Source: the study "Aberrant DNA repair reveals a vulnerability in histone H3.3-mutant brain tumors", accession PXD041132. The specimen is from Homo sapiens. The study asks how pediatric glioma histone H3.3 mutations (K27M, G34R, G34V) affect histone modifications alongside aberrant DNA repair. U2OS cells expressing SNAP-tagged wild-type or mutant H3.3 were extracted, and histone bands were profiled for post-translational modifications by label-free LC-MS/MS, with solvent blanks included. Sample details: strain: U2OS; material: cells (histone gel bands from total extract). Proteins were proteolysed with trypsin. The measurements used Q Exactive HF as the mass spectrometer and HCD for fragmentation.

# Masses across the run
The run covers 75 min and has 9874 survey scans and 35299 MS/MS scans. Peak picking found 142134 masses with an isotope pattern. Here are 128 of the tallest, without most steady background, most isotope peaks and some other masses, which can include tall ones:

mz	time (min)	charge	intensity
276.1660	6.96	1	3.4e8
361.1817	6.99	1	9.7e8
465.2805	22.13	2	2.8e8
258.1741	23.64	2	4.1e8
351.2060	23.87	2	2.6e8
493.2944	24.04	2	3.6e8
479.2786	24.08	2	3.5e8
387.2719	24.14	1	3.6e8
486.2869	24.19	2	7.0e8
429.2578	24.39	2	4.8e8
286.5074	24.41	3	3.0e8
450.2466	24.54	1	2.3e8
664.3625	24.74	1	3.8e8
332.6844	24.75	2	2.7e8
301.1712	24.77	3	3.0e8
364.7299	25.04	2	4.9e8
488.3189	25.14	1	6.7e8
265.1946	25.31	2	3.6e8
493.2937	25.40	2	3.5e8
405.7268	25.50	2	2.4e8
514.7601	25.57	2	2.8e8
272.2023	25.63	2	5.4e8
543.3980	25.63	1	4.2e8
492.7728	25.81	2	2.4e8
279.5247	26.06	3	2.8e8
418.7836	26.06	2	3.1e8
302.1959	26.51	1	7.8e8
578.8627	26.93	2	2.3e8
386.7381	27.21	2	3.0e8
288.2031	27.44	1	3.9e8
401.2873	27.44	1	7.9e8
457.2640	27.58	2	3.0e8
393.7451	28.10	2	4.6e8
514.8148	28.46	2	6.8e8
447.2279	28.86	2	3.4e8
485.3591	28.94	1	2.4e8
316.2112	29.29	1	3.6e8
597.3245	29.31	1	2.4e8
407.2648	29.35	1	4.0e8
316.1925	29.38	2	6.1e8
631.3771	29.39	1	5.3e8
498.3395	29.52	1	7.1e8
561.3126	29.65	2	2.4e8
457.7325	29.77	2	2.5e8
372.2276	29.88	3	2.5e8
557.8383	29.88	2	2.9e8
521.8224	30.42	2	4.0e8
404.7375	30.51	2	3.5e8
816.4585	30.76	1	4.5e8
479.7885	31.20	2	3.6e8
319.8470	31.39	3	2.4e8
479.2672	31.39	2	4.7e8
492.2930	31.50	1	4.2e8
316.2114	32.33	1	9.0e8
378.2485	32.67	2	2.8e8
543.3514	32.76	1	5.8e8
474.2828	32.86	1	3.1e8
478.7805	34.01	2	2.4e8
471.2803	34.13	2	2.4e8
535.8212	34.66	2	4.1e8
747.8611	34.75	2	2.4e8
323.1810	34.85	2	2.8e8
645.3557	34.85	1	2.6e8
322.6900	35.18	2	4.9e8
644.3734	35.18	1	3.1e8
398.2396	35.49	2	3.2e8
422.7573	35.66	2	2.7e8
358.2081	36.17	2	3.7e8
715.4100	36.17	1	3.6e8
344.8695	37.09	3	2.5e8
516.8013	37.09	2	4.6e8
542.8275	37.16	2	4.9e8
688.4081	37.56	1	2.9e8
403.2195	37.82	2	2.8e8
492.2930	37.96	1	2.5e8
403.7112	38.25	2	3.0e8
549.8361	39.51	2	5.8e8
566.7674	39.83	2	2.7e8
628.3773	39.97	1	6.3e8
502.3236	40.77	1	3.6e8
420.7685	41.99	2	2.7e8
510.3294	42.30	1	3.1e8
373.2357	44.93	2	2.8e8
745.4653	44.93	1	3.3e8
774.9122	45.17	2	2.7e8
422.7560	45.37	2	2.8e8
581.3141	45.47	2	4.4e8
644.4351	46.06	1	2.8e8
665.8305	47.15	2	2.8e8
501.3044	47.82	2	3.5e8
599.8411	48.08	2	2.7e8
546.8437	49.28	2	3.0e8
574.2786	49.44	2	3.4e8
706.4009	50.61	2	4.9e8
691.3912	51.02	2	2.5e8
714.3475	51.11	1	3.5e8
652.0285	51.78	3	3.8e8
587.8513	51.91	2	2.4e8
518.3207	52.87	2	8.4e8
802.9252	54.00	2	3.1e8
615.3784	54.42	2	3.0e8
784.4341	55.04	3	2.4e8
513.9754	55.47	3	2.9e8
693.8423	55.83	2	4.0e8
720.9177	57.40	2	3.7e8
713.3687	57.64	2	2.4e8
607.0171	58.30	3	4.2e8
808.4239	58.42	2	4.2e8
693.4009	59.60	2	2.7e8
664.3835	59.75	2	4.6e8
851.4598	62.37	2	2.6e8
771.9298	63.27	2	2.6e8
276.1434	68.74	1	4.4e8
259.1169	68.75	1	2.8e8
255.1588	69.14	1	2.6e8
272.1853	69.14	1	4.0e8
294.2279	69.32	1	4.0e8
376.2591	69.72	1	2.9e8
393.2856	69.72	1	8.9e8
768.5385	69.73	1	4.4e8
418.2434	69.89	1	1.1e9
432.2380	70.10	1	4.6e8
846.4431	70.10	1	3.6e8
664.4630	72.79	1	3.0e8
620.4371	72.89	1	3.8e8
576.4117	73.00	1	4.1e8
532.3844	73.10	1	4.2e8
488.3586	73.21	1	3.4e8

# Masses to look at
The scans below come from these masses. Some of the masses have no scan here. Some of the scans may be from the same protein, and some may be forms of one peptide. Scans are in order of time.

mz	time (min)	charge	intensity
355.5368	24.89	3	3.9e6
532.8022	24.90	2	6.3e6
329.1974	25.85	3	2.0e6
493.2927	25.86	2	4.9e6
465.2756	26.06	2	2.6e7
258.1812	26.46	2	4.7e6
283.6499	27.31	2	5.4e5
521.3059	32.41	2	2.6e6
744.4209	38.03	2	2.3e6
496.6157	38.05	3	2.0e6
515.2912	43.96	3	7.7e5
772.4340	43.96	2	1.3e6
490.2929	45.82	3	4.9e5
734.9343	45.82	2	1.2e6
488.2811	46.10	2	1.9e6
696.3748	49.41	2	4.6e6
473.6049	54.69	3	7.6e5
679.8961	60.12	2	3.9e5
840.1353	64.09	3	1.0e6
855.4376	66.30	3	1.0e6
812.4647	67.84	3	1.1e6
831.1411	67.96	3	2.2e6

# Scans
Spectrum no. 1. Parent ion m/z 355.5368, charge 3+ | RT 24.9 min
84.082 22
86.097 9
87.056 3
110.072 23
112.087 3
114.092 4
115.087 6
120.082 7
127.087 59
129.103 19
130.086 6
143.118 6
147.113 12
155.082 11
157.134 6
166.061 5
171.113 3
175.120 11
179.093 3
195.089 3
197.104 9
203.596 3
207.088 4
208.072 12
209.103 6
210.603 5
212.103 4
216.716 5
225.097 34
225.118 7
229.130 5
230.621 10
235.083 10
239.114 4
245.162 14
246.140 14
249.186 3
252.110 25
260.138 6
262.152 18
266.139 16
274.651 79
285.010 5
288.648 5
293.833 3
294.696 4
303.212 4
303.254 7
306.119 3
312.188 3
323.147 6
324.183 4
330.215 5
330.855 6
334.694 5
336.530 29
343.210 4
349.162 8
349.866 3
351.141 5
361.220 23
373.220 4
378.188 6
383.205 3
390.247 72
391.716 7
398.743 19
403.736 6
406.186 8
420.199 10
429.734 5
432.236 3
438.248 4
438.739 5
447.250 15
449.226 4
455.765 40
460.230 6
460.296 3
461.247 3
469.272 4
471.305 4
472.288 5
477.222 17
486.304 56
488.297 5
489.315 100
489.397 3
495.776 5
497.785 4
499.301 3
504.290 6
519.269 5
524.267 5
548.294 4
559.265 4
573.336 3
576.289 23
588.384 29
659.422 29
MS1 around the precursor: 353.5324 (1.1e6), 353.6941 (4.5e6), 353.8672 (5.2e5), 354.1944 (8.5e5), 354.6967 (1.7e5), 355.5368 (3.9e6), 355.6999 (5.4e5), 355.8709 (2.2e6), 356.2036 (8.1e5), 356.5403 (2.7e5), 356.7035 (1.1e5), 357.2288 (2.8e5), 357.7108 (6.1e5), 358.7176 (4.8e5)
Call: GPNHAVVSRK
Probability: 99%
Peak labels: 84.082 = imm(K-NH3); 87.056 = imm(N); 110.072 = imm(H); 112.087 = imm(R-NH3); 127.087 = a2; 129.103 = y1-H2O; 130.086 = y1-NH3; 143.118 = int. AV-CO; 147.113 = y1; 155.082 = b2; 171.113 = int. AV; 203.596 = b4++; 209.103 = int. HA; 212.103 = int. PN; 239.114 = b5++; 245.162 = y4++; 252.110 = int. NH; 288.648 = b6++; 294.696 = y5++; 303.212 = y2; 323.147 = int. NHA; 330.215 = y6++; 336.530 = y9+++; 343.210 = int. VSR; 349.162 = int. PNH; 349.866 = precursor-NH3+++; 373.220 = y3-NH3; 378.188 = a4; 390.247 = y3; 398.743 = y7++; 406.186 = b4; 420.199 = int. PNHA; 447.250 = y8-NH3++; 449.226 = a5; 455.765 = y8++; 471.305 = y4-H2O; 472.288 = y4-NH3; 477.222 = b5; 489.315 = y4; 495.776 = y9-NH3++; 504.290 = y9++; 519.269 = int. PNHAV; 548.294 = a6; 559.265 = b6-NH3; 576.289 = b6; 588.384 = y5; 659.422 = y6

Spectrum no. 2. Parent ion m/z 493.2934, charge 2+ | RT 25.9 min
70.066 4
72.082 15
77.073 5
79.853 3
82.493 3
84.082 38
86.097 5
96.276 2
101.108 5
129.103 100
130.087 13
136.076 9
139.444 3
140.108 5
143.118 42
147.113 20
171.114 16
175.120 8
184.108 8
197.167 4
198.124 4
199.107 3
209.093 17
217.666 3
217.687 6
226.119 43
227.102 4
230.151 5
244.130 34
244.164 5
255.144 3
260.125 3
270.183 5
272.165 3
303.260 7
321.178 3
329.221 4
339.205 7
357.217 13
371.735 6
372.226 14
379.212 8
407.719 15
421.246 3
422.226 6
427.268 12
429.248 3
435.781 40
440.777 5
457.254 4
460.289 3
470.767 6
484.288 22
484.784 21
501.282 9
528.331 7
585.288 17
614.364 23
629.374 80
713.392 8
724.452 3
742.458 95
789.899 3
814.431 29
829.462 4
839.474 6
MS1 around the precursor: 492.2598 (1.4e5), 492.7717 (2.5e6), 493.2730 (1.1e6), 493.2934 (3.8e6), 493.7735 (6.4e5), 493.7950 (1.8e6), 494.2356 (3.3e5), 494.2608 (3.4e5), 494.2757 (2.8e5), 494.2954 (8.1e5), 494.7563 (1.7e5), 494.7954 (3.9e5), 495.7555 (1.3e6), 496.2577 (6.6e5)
Call: DKITRPGAK
Probability: 99%
Peak labels: 70.066 = imm(P); 84.082 = imm(K-NH3); 86.097 = imm(L/I); 101.108 = imm(K); 129.103 = y1-H2O; 130.087 = y1-NH3; 147.113 = y1; 226.119 = b2-H2O; 227.102 = b2-NH3; 244.130 = b2; 329.221 = a3; 339.205 = b3-H2O; 357.217 = b3; 371.735 = y7++; 372.226 = y4; 427.268 = y8-NH3++; 435.781 = y8++; 484.288 = precursor-H2O++; 484.784 = precursor-NH3++; 528.331 = y5; 614.364 = b5; 629.374 = y6; 724.452 = y7-H2O; 742.458 = y7; 839.474 = b8

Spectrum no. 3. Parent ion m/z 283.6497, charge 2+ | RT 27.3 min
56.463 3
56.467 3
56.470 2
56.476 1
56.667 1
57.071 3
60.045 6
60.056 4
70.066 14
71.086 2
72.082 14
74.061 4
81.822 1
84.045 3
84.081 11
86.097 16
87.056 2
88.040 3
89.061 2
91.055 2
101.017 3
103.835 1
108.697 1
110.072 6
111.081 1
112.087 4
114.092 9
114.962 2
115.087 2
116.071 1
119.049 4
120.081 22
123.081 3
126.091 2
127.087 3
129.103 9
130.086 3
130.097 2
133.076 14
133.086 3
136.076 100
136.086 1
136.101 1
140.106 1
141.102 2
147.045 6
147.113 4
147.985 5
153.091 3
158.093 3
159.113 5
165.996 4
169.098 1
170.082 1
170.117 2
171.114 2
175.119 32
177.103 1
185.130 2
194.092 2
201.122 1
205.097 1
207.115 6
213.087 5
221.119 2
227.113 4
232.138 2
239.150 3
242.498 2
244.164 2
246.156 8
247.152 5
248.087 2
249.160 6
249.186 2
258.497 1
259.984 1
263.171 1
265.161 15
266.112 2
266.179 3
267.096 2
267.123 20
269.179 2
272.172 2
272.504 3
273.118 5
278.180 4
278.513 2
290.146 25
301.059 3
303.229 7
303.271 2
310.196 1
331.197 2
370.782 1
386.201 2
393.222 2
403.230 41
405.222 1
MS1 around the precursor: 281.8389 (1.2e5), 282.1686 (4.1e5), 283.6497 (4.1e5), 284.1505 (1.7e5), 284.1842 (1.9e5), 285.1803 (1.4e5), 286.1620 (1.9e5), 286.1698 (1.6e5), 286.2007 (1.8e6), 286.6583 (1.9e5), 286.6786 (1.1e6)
Call: none found

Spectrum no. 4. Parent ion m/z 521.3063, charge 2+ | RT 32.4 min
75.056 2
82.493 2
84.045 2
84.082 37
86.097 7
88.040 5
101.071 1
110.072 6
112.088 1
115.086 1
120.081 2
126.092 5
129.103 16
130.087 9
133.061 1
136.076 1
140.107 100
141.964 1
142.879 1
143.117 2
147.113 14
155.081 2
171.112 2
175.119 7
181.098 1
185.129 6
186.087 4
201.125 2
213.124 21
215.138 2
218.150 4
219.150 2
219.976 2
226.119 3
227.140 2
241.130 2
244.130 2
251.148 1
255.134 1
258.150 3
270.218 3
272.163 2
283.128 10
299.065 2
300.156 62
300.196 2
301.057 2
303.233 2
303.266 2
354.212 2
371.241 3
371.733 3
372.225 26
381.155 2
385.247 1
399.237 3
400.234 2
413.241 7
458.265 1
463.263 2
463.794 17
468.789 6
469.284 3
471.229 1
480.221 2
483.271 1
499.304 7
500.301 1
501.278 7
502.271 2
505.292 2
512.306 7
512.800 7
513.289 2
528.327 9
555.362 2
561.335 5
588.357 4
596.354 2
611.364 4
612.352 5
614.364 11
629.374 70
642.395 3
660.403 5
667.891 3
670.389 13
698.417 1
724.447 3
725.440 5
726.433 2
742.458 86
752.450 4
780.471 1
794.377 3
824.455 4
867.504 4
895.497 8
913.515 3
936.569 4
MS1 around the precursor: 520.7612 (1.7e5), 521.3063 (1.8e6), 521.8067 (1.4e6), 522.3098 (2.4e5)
Compared with scan 2, the neutral mass is about 56.03 Da heavier. Shared peaks include that scan's y1, y4, y5, y6, y7 and y7++. Moved by the same mass, divided by the ion's charge: that scan's b2 to 300.156, b3 to 413.241, b5 to 670.389, b8 to 895.497, y8++ to 463.794.
Call: DK[Propionyl]ITRPGAK
Probability: 90%
Peak labels: 84.082 = imm(K-NH3); 86.097 = imm(L/I); 88.040 = a1; 112.088 = imm(R-NH3); 129.103 = y1-H2O; 130.087 = y1-NH3; 147.113 = y1; 155.081 = int. PG; 201.125 = y2-NH3; 215.138 = int. IT; 218.150 = y2; 226.119 = int. PGA; 272.163 = a2; 283.128 = b2-NH3; 300.156 = b2; 354.212 = y4-H2O; 371.241 = int. ITR; 371.733 = y7++; 372.225 = y4; 385.247 = a3; 413.241 = b3; 463.794 = y8++; 512.306 = precursor-H2O++; 528.327 = y5; 555.362 = int. K[Propionyl]ITR; 611.364 = y6-H2O; 612.352 = y6-NH3; 629.374 = y6; 642.395 = a5; 670.389 = b5; 724.447 = y7-H2O; 742.458 = y7; 867.504 = a8; 895.497 = b8

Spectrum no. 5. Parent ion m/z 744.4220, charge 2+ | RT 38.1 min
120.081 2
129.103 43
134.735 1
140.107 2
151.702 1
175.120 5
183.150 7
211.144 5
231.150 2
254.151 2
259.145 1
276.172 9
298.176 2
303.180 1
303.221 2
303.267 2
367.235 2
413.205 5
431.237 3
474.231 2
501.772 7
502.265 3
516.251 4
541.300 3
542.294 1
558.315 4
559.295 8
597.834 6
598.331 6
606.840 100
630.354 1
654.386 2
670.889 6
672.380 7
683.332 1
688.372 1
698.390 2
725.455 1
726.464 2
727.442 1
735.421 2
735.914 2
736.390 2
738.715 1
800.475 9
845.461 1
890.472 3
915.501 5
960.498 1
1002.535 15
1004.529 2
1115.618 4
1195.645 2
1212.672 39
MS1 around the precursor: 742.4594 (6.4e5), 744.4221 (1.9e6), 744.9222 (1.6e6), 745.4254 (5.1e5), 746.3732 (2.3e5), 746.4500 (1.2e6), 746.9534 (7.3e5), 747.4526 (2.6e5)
Call: FKPLSDKIQQQR
Probability: 99%
Peak labels: 120.081 = imm(F); 175.120 = y1; 183.150 = int. PL-CO; 211.144 = int. PL; 259.145 = b2-NH3; 276.172 = b2; 298.176 = int. PLS; 303.180 = y2; 413.205 = int. PLSD; 431.237 = y3; 501.772 = y8++; 541.300 = int. PLSDK; 558.315 = y9++; 559.295 = y4; 597.834 = y10-H2O++; 598.331 = y10-NH3++; 606.840 = y10++; 654.386 = int. PLSDKI; 670.889 = y11++; 672.380 = y5; 688.372 = b6; 735.421 = precursor-H2O++; 735.914 = precursor-NH3++; 800.475 = y6; 915.501 = y7; 1002.535 = y8; 1115.618 = y9; 1195.645 = y10-NH3; 1212.672 = y10

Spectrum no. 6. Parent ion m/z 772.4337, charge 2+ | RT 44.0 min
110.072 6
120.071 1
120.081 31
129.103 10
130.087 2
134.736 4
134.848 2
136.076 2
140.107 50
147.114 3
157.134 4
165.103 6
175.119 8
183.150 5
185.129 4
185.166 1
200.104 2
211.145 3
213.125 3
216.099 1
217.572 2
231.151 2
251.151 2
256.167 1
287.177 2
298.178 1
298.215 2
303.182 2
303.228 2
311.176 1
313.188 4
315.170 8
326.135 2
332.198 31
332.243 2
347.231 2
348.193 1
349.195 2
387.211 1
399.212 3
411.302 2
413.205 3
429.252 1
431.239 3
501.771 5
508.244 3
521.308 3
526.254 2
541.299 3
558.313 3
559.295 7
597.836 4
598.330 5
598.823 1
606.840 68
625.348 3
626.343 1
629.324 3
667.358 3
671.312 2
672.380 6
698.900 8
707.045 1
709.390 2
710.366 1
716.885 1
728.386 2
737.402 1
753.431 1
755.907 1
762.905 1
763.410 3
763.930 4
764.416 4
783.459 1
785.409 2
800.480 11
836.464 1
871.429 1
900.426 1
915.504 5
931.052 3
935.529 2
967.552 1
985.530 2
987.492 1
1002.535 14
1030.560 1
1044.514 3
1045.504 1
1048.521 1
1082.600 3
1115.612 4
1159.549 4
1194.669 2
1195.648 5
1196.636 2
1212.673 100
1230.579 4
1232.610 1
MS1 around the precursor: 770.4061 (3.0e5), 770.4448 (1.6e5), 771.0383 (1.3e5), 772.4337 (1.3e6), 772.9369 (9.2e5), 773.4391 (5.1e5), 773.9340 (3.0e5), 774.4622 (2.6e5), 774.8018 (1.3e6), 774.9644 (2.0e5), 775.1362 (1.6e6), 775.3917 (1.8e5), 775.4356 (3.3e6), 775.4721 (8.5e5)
Against scan 5, this peptide measures about 56.02 Da heavier. Recurring here: that scan's y6, y7, y8, y8++, y9, y9++, y10 and y10++. Shifted by that mass, divided by the ion's charge: scan 5's b2 to 332.198, y11++ to 698.900.
Call: FK[Propionyl]PLSDKIQQQR
Probability: 90%
Peak labels: 120.081 = imm(F); 175.119 = y1; 183.150 = int. PL-CO; 211.145 = int. PL; 298.178 = int. PLS; 315.170 = b2-NH3; 332.198 = b2; 413.205 = int. PLSD; 429.252 = b3; 431.239 = y3; 501.771 = y8++; 541.299 = int. PLSDK; 558.313 = y9++; 559.295 = y4; 597.836 = y10-H2O++; 598.330 = y10-NH3++; 606.840 = y10++; 672.380 = y5; 698.900 = y11++; 800.480 = y6; 915.504 = y7; 1002.535 = y8; 1115.612 = y9; 1194.669 = y10-H2O; 1195.648 = y10-NH3; 1212.673 = y10

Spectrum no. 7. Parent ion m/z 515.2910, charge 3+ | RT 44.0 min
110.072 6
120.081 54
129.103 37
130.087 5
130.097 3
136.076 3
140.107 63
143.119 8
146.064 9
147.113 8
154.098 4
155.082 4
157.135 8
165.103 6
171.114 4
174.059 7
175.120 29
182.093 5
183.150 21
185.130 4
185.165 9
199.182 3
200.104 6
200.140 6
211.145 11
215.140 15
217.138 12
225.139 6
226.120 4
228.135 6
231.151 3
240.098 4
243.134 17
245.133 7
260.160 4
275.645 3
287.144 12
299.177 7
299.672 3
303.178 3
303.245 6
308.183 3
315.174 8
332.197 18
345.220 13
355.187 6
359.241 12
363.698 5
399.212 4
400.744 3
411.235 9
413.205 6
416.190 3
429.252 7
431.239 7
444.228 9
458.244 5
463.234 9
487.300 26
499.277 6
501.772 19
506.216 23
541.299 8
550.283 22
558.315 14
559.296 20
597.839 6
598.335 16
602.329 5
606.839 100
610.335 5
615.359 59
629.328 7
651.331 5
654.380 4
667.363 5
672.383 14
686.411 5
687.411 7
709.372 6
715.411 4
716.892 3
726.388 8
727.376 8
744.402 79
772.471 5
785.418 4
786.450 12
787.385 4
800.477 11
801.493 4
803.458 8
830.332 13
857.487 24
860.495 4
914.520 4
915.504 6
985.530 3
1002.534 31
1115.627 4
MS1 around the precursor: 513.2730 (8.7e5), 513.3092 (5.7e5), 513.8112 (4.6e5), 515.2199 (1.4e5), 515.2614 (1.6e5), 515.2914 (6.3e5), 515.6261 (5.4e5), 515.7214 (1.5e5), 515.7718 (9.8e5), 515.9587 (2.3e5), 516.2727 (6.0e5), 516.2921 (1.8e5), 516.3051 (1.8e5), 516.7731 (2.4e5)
The same neutral mass as scan 6, in a different charge state and at about the same time. Recurring here: that scan's y5, y6, y7, y8, y8++, y9, y9++ and y10++.
Call: FK[Propionyl]PLSDKIQQQR
Probability: 85%
Alternatives: none of these (confidence 15%)
Peak labels: 120.081 = imm(F); 175.120 = y1; 183.150 = int. PL-CO; 211.145 = int. PL; 303.178 = y2; 315.174 = b2-NH3; 332.197 = b2; 363.698 = b6-H2O++; 400.744 = y6++; 411.235 = b3-H2O; 413.205 = int. PLSD; 429.252 = b3; 431.239 = y3; 501.772 = y8++; 541.299 = int. PLSDK; 558.315 = y9++; 559.296 = y4; 597.839 = y10-H2O++; 598.335 = y10-NH3++; 606.839 = y10++; 654.380 = int. PLSDKI; 672.383 = y5; 726.388 = b6-H2O; 727.376 = b6-NH3; 744.402 = b6; 800.477 = y6; 915.504 = y7; 1002.534 = y8; 1115.627 = y9

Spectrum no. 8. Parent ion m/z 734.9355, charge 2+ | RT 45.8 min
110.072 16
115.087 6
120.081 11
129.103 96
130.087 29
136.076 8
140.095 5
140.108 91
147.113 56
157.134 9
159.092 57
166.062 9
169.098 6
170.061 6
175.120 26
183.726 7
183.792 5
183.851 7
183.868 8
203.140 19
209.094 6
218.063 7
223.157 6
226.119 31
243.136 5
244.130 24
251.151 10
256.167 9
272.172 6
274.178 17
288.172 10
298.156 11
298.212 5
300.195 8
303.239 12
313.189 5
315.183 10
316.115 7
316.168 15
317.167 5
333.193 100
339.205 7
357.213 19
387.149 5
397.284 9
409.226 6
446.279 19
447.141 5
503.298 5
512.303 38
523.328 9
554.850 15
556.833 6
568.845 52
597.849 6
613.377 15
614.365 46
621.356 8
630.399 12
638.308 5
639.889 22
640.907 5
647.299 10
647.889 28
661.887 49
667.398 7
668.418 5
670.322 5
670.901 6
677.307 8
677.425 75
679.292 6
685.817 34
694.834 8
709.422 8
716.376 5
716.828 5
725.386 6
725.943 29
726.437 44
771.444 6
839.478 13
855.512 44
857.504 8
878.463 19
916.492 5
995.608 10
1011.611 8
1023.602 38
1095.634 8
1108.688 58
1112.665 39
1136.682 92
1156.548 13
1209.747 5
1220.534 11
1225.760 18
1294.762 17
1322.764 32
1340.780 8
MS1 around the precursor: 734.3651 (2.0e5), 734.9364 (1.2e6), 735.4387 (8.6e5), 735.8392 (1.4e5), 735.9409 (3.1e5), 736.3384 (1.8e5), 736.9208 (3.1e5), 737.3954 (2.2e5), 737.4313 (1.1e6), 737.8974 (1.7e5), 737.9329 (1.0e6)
Compared with scan 4, the neutral mass is about 427.26 Da heavier. The peaks in common include scan 4's y1. Shifted by that mass, divided by the ion's charge: scan 4's b8 to 1322.764 (b11 here), y8++ to 677.425 (y11++ here).
Call: DKITRPGAK[Propionyl]LWK
Probability: 90%
Peak labels: 129.103 = y1-H2O; 130.087 = y1-NH3; 147.113 = y1; 159.092 = imm(W); 226.119 = b2-H2O; 244.130 = b2; 256.167 = int. AK[Propionyl]; 298.212 = int. K[Propionyl]L; 313.189 = int. GAK[Propionyl]; 315.183 = y2-H2O; 316.168 = y2-NH3; 333.193 = y2; 339.205 = b3-H2O; 357.213 = b3; 446.279 = y3; 503.298 = b9-H2O++; 512.303 = b9++; 523.328 = int. PGAK[Propionyl]L; 556.833 = y9++; 568.845 = b10++; 613.377 = y10++; 614.365 = b5; 630.399 = y4; 661.887 = b11++; 668.418 = y11-H2O++; 677.425 = y11++; 839.478 = b8; 855.512 = y7; 995.608 = a9; 1011.611 = y8; 1023.602 = b9; 1095.634 = y9-NH3; 1108.688 = a10; 1112.665 = y9; 1136.682 = b10; 1294.762 = a11; 1322.764 = b11

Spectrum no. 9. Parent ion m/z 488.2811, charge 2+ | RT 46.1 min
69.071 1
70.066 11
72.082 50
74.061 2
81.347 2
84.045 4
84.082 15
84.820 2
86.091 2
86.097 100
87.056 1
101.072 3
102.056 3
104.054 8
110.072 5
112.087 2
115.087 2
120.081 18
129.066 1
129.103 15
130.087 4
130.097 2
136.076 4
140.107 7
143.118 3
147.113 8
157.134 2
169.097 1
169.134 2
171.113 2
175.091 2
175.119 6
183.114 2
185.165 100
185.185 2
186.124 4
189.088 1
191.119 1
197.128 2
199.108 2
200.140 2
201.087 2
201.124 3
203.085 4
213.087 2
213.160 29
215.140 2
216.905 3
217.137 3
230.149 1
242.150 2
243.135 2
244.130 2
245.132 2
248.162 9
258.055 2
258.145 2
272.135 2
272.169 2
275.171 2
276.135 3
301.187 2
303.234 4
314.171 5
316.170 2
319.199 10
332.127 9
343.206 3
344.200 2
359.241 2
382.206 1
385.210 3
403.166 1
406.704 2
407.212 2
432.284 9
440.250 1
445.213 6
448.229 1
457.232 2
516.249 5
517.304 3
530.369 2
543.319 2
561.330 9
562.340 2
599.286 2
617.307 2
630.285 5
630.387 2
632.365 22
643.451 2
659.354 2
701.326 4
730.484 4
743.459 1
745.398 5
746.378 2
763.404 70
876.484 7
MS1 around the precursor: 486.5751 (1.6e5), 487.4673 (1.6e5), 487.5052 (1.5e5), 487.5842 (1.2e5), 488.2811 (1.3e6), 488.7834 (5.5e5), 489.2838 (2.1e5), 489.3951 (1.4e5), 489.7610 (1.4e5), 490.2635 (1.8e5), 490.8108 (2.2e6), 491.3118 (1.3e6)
Call: VIMAELATK
Probability: 99%
Peak labels: 72.082 = imm(V); 74.061 = imm(T); 84.045 = imm(E-H2O); 84.082 = imm(K-NH3); 86.097 = imm(L/I); 102.056 = imm(E); 104.054 = imm(M); 129.103 = y1-H2O; 130.087 = y1-NH3; 147.113 = y1; 175.091 = int. MA-CO; 185.165 = a2; 201.087 = int. AE; 203.085 = int. MA; 213.160 = b2; 215.140 = int. EL-CO; 217.137 = int. IM-CO; 230.149 = y2-H2O; 243.135 = int. EL; 245.132 = int. IM; 248.162 = y2; 301.187 = y3-H2O; 314.171 = int. AEL; 316.170 = int. IMA; 319.199 = y3; 332.127 = int. MAE; 344.200 = b3; 382.206 = y7++; 385.210 = int. AELA; 432.284 = y4; 445.213 = int. IMAE; 543.319 = y5-H2O; 561.330 = y5; 632.365 = y6; 745.398 = y7-H2O; 746.378 = y7-NH3; 763.404 = y7; 876.484 = y8

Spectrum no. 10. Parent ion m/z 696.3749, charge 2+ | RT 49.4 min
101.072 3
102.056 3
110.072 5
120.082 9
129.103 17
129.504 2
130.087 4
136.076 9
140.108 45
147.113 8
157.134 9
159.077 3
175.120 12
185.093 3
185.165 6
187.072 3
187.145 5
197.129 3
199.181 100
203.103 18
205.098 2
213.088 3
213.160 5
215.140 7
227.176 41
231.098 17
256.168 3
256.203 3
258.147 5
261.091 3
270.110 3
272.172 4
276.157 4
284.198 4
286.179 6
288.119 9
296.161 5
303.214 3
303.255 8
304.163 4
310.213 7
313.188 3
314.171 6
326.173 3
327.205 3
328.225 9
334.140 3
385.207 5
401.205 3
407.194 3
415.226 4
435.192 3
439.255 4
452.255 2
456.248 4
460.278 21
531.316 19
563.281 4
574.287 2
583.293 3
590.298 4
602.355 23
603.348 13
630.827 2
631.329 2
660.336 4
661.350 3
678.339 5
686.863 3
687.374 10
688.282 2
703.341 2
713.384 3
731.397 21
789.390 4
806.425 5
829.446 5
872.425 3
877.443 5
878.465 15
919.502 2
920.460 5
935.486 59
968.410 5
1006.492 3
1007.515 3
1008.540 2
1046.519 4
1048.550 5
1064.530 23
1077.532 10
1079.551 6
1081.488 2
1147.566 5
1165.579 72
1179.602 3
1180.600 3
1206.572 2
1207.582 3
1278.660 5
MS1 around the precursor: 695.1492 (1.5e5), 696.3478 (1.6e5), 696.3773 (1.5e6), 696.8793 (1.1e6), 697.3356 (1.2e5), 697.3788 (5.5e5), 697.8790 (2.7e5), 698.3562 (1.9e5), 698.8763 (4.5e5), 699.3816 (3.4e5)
Call: IITEGFEAAK[Propionyl]EK
Probability: 90%
Peak labels: 102.056 = imm(E); 120.082 = imm(F); 129.103 = y1-H2O; 130.087 = y1-NH3; 147.113 = y1; 159.077 = int. EG-CO; 187.072 = int. EG; 187.145 = int. IT-CO; 197.129 = int. IT-H2O; 199.181 = a2; 203.103 = int. TE-CO; 205.098 = int. GF; 213.088 = int. TE-H2O; 215.140 = int. IT; 227.176 = b2; 231.098 = int. TE; 256.168 = int. AK[Propionyl]; 258.147 = y2-H2O; 270.110 = int. TEG-H2O; 276.157 = y2; 286.179 = int. K[Propionyl]E-CO; 288.119 = int. TEG; 296.161 = int. K[Propionyl]E-H2O; 310.213 = b3-H2O; 314.171 = int. K[Propionyl]E; 327.205 = int. AAK[Propionyl]; 328.225 = b3; 334.140 = int. EGF; 385.207 = int. AK[Propionyl]E; 401.205 = int. ITEG; 435.192 = int. TEGF; 439.255 = b4-H2O; 456.248 = int. EAAK[Propionyl]; 460.278 = y3; 531.316 = y4; 574.287 = y10-H2O++; 583.293 = y10++; 602.355 = y5; 630.827 = y11-H2O++; 631.329 = y11-H2O++ isotope; 687.374 = precursor-H2O++; 713.384 = y6-H2O; 731.397 = y6; 878.465 = y7; 935.486 = y8; 1046.519 = y9-H2O; 1064.530 = y9; 1147.566 = y10-H2O; 1165.579 = y10; 1278.660 = y11

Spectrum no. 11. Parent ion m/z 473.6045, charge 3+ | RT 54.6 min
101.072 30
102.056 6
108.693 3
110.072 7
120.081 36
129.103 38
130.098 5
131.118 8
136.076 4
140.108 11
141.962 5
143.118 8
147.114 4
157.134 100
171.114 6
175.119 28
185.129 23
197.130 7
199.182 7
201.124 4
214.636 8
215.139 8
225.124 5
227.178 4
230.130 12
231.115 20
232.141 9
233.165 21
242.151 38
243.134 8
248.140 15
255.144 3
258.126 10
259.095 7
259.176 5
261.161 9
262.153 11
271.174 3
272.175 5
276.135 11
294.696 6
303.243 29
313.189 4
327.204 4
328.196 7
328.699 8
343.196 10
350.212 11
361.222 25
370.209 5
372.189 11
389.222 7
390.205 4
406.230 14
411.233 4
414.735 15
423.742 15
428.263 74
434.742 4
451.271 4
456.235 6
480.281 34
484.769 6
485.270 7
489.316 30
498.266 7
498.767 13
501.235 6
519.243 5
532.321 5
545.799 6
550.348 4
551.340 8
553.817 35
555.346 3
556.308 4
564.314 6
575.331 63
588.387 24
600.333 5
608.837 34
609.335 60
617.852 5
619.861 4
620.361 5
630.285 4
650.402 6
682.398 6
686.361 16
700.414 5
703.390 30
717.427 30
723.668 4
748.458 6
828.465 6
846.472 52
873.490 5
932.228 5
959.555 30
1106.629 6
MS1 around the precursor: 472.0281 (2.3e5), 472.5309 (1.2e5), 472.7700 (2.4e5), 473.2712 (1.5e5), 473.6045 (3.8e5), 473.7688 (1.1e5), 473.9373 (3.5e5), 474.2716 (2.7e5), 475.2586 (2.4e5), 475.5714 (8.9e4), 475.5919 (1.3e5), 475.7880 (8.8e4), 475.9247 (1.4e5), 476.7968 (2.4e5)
Call: ALQFLEEVKVSR
Probability: 99%
Peak labels: 101.072 = imm(Q); 102.056 = imm(E); 120.081 = imm(F); 157.134 = a2; 175.119 = y1; 185.129 = b2; 215.139 = int. LE-CO; 225.124 = int. LE-H2O; 233.165 = int. FL-CO; 242.151 = int. LQ; 243.134 = int. LE; 248.140 = int. QF-CO; 259.095 = int. EE; 261.161 = int. FL; 262.153 = y2; 276.135 = int. QF; 294.696 = y5++; 313.189 = b3; 350.212 = y6-H2O++; 361.222 = y3; 389.222 = int. LQF; 390.205 = int. FLE; 414.735 = y7-H2O++; 423.742 = y7++; 480.281 = y8++; 489.316 = y4; 519.243 = int. FLEE; 553.817 = y9++; 556.308 = b5-NH3; 588.387 = y5; 608.837 = y10-H2O++; 609.335 = y10-NH3++; 617.852 = y10++; 717.427 = y6; 828.465 = y7-H2O; 846.472 = y7; 959.555 = y8; 1106.629 = y9

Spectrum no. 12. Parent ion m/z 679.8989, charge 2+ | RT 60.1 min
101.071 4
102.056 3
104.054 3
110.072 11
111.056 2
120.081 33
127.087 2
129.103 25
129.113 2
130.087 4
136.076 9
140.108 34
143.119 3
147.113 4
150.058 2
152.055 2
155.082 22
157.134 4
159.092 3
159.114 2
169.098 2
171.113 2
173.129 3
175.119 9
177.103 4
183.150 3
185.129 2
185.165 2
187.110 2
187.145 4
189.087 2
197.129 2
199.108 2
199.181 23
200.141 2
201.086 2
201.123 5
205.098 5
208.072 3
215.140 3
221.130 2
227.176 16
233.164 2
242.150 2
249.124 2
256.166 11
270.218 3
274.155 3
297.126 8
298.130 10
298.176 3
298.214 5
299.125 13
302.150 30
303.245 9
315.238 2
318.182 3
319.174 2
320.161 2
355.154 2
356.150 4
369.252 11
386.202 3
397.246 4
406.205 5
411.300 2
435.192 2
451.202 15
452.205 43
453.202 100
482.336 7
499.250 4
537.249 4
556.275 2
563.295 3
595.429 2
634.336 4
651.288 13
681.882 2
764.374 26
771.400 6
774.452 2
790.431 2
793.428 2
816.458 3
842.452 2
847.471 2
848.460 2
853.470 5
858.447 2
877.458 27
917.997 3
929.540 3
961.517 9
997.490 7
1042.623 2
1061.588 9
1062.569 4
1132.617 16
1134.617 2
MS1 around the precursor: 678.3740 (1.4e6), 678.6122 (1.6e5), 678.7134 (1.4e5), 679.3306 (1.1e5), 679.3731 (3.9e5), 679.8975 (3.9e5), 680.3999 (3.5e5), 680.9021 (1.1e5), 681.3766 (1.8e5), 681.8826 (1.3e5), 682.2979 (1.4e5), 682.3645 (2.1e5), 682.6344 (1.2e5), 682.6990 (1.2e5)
Call: LLAK[Propionyl]ILNMSSGR
Probability: 90%
Peak labels: 104.054 = imm(M); 129.113 = imm(R); 175.119 = y1; 199.181 = a2; 227.176 = b2; 270.218 = a3; 298.214 = b3; 302.150 = y3-NH3; 319.174 = y3; 369.252 = int. LAK[Propionyl]; 406.205 = y4; 411.300 = int. K[Propionyl]IL; 482.336 = b4; 537.249 = y5; 651.288 = y6; 764.374 = y7; 877.458 = y8; 1061.588 = y9; 1132.617 = y10

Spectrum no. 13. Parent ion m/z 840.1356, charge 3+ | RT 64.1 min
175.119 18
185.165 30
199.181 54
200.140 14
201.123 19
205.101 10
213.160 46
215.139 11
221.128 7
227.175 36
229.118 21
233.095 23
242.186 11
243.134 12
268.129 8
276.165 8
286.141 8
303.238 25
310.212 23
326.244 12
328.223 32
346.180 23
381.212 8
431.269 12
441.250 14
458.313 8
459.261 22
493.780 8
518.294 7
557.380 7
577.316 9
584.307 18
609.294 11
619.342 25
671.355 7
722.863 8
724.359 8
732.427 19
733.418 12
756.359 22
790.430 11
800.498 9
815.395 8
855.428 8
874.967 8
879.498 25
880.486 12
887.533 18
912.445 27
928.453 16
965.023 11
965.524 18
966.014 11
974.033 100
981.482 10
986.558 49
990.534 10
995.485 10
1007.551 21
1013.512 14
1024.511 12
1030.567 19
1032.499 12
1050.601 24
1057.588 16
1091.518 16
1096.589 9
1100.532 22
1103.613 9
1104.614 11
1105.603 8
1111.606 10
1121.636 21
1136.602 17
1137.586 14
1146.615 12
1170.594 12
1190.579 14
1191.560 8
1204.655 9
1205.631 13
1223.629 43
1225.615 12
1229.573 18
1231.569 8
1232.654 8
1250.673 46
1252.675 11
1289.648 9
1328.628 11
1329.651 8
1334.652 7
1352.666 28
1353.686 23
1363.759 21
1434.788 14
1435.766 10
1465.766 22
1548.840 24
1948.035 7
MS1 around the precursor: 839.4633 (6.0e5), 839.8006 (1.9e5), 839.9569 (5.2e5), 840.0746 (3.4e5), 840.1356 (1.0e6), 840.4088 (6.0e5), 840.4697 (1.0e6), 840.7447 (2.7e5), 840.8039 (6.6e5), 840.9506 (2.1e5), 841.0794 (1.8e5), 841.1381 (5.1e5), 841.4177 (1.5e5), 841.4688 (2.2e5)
Call: IITMLPTSINAIEAYSGANGILKK
Probability: 99%
Peak labels: 199.181 = a2; 227.175 = b2; 268.129 = int. PTS-H2O; 286.141 = int. PTS; 310.212 = b3-H2O; 328.223 = b3; 346.180 = int. ITM; 431.269 = a4; 441.250 = b4-H2O; 459.261 = b4; 584.307 = int. PTSINA; 800.498 = y8; 874.967 = y17++; 887.533 = y9; 965.023 = y19-H2O++; 965.524 = y19-NH3++; 974.033 = y19++; 1030.567 = y20++; 1050.601 = y10; 1103.613 = y11-H2O; 1104.614 = y11-NH3; 1121.636 = y11; 1146.615 = y22++; 1232.654 = y12-H2O; 1250.673 = y12; 1363.759 = y13; 1434.788 = y14; 1548.840 = y15
Likely co-fragmented peptide: VLLESEQFLTELTR/2 at m/z 839.46, with 175.119 = y1; 213.160 = b2; 276.165 = y2; 326.244 = b3; 518.294 = y4; 619.342 = y5; 732.427 = y6; 879.498 = y7; 1007.551 = y8; 1136.602 = y9; 1223.629 = y10; 1352.666 = y11

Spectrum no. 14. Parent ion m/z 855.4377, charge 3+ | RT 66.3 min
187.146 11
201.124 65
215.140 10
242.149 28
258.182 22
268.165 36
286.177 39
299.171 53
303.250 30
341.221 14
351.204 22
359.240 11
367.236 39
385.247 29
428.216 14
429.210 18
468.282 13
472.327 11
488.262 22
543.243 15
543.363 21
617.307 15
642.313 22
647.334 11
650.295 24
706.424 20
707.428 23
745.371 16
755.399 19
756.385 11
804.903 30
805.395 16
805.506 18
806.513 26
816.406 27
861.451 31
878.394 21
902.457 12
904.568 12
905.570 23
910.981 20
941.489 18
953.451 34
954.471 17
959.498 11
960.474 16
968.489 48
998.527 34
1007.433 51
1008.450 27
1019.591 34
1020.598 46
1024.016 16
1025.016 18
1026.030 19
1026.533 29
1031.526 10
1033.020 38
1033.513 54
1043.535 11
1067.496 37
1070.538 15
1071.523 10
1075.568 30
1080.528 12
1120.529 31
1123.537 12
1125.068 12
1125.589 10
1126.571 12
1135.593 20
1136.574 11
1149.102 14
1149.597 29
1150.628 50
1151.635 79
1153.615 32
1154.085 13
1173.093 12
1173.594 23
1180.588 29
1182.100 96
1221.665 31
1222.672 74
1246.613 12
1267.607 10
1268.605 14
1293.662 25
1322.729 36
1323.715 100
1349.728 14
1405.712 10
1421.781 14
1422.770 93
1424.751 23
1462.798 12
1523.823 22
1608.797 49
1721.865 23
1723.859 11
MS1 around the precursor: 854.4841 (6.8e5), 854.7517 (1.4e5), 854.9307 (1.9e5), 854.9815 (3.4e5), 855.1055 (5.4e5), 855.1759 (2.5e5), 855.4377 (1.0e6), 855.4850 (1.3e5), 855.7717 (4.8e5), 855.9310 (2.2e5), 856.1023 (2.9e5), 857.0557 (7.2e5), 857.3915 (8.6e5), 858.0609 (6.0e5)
Call: TVGGK[Propionyl]EDVIWELLNHAQEHFGK with an M+1 precursor
Probability: 90%
Peak labels: 201.124 = b2; 299.171 = int. GGK[Propionyl]; 341.221 = int. LLN; 351.204 = y3; 428.216 = int. GGK[Propionyl]E; 488.262 = y4; 617.307 = y5; 647.334 = y11++; 745.371 = y6; 804.903 = y13++; 816.406 = y7; 861.451 = y14++; 902.457 = y15-NH3++; 910.981 = y15++; 953.451 = y8; 959.498 = y16-H2O++; 968.489 = y16++; 1024.016 = y17-H2O++; 1033.020 = y17++; 1033.513 = y17++ isotope; 1067.496 = y9; 1125.068 = y18++; 1173.093 = y20-H2O++; 1173.594 = y20-NH3++; 1180.588 = y10; 1182.100 = y20++; 1293.662 = y11; 1405.712 = y12-NH3; 1608.797 = y13; 1721.865 = y14

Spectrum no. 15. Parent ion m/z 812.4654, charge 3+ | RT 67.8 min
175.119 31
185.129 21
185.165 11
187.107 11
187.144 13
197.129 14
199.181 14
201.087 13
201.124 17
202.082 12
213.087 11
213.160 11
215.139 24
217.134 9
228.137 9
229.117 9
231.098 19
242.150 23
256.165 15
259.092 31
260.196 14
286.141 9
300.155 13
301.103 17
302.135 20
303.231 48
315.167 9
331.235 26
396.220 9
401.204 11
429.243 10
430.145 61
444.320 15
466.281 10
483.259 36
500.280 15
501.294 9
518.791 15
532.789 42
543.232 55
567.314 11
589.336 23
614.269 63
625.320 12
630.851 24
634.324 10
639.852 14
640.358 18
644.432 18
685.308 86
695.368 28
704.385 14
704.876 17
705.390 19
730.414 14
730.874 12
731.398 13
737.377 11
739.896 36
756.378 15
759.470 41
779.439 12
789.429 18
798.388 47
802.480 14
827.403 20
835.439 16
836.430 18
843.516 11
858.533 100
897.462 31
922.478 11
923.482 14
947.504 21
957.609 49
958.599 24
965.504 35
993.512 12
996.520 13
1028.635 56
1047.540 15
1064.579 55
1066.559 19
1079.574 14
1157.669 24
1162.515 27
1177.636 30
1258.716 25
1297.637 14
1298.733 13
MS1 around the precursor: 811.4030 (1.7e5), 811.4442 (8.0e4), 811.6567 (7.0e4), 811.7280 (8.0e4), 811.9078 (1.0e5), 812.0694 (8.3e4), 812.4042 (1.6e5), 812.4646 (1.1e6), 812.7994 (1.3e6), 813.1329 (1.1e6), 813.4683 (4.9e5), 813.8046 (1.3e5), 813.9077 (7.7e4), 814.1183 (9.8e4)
Call: TKVHAELADVLTEAVVDSILAIK
Probability: 99%
Peak labels: 260.196 = y2; 286.141 = int. ADV; 300.155 = int. LAD; 302.135 = int. TEA; 331.235 = y3; 401.204 = int. TEAV; 444.320 = y4; 466.281 = b4; 483.259 = b9++; 532.789 = b10++; 589.336 = b11++; 630.851 = b12-H2O++; 639.852 = b12++; 640.358 = b12++ isotope; 644.432 = y6; 695.368 = b13-H2O++; 704.385 = b13++; 739.896 = b14++; 759.470 = y7; 779.439 = b7; 789.429 = b15++; 858.533 = y8; 947.504 = b9-H2O; 957.609 = y9; 965.504 = b9; 996.520 = b19++; 1028.635 = y10; 1047.540 = b10-NH3; 1064.579 = b10; 1079.574 = b21-H2O++; 1157.669 = y11; 1177.636 = b11; 1258.716 = y12

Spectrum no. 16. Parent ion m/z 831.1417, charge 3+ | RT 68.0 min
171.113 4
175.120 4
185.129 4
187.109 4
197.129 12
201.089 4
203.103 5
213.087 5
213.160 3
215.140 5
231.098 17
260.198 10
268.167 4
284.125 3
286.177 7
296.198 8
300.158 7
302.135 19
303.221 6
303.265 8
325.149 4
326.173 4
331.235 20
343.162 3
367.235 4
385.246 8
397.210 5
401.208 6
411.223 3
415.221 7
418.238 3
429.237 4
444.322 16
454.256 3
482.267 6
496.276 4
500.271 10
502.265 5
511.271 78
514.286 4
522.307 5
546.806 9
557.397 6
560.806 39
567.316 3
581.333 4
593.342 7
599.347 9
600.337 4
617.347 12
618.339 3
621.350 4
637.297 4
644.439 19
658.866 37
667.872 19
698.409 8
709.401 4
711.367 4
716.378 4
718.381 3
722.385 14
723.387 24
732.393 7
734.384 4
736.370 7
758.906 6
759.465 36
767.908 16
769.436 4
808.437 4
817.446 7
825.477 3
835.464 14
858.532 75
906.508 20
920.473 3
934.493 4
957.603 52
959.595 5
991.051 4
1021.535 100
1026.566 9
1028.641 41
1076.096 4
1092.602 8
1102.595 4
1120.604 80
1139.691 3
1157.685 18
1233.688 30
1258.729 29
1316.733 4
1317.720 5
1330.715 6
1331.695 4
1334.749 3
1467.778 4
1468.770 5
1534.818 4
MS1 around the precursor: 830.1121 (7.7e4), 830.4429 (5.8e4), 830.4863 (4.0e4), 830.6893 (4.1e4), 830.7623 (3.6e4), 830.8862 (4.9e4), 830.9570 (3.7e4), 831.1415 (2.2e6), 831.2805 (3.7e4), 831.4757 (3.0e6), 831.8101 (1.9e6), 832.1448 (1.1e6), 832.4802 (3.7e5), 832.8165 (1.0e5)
Relative to scan 15, this peptide measures about 56.03 Da heavier. The peaks in common include scan 15's y4, y6, y7, y8, y9, y10, y11 and y12. Moved by the same mass, divided by the ion's charge: that scan's b4 to 522.307, b7 to 835.464, b9 to 1021.535, b9++ to 511.271, b10 to 1120.604.
Call: TK[Propionyl]VHAELADVLTEAVVDSILAIK
Probability: 85%
Alternatives: none of these (confidence 15%)
Peak labels: 171.113 = int. AV; 185.129 = int. LA; 197.129 = int. LT-H2O; 201.089 = int. AE; 203.103 = int. TE-CO; 213.087 = int. TE-H2O; 213.160 = int. VL; 215.140 = int. LT; 231.098 = int. TE; 260.198 = y2; 268.167 = b2-H2O; 284.125 = int. TEA-H2O; 286.177 = b2; 300.158 = int. LAD; 302.135 = int. TEA; 331.235 = y3; 367.235 = b3-H2O; 385.246 = b3; 401.208 = int. TEAV; 415.221 = int. LTEA; 418.238 = b7++; 429.237 = int. DVLT; 444.322 = y4; 502.265 = b9-H2O++; 511.271 = b9++; 522.307 = b4; 560.806 = b10++; 593.342 = b5; 617.347 = b11++; 621.350 = y12-NH3++; 644.439 = y6; 658.866 = b12-H2O++; 667.872 = b12++; 722.385 = b6; 723.387 = b13-H2O++; 732.393 = b13++; 758.906 = b14-H2O++; 759.465 = y7; 767.908 = b14++; 808.437 = b15-H2O++; 817.446 = b15++; 835.464 = b7; 858.532 = y8; 906.508 = b8; 957.603 = y9; 1021.535 = b9; 1028.641 = y10; 1092.602 = a10; 1102.595 = b10-H2O; 1120.604 = b10; 1157.685 = y11; 1233.688 = b11; 1258.729 = y12; 1316.733 = b12-H2O; 1317.720 = b12-NH3; 1534.818 = b14

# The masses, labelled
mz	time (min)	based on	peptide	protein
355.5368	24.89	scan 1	GPNHAVVSRK	TF of Bos taurus, a contaminant
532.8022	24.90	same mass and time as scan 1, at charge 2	GPNHAVVSRK	TF of Bos taurus, a contaminant
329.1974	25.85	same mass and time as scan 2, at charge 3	DKITRPGAK	DNAJB11
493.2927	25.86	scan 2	DKITRPGAK	DNAJB11
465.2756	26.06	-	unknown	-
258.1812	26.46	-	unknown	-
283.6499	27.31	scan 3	unknown	-
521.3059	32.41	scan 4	DK[Propionyl]ITRPGAK	DNAJB11
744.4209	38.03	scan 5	FKPLSDKIQQQR	RFC4
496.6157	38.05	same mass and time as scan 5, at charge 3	FKPLSDKIQQQR	RFC4
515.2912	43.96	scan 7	FK[Propionyl]PLSDKIQQQR	RFC4
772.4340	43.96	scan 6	FK[Propionyl]PLSDKIQQQR	RFC4
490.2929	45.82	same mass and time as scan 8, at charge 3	DKITRPGAK[Propionyl]LWK	DNAJB11
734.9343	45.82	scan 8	DKITRPGAK[Propionyl]LWK	DNAJB11
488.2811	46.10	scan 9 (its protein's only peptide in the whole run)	VIMAELATK	NMNAT1 (rests on one peptide)
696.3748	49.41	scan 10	IITEGFEAAK[Propionyl]EK	CCT6A
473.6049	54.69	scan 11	ALQFLEEVKVSR	CCT6A
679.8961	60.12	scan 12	LLAK[Propionyl]ILNMSSGR	HIBADH
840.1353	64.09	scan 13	IITMLPTSINAIEAYSGANGILKK	HIBADH
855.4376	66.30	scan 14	TVGGK[Propionyl]EDVIWELLNHAQEHFGK with an M+1 precursor	TF of Bos taurus, a contaminant
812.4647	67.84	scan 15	TKVHAELADVLTEAVVDSILAIK	CCT6A
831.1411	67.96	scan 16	TK[Propionyl]VHAELADVLTEAVVDSILAIK	CCT6A

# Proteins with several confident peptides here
- Scans 1 and 14: 2 peptides of Serotransferrin (TF, Q29443, Bos taurus), a common contaminant. These scans cover residues 278-299 and 608-617 of its 704 residues.
- Scans 2, 4 and 8: 2 peptides of DnaJ homolog subfamily B member 11 (DNAJB11, Q9UBS4). These scans cover residues 290-301 of its 358 residues.
- Scans 10, 11, 15 and 16: 3 peptides of T-complex protein 1 subunit zeta (CCT6A, P40227). These scans cover residues 118-141 and 158-180 of its 531 residues.
- Scans 12 and 13: 2 peptides of 3-hydroxyisobutyrate dehydrogenase, mitochondrial (HIBADH, P31937). These scans cover residues 99-122 and 239-250 of its 336 residues.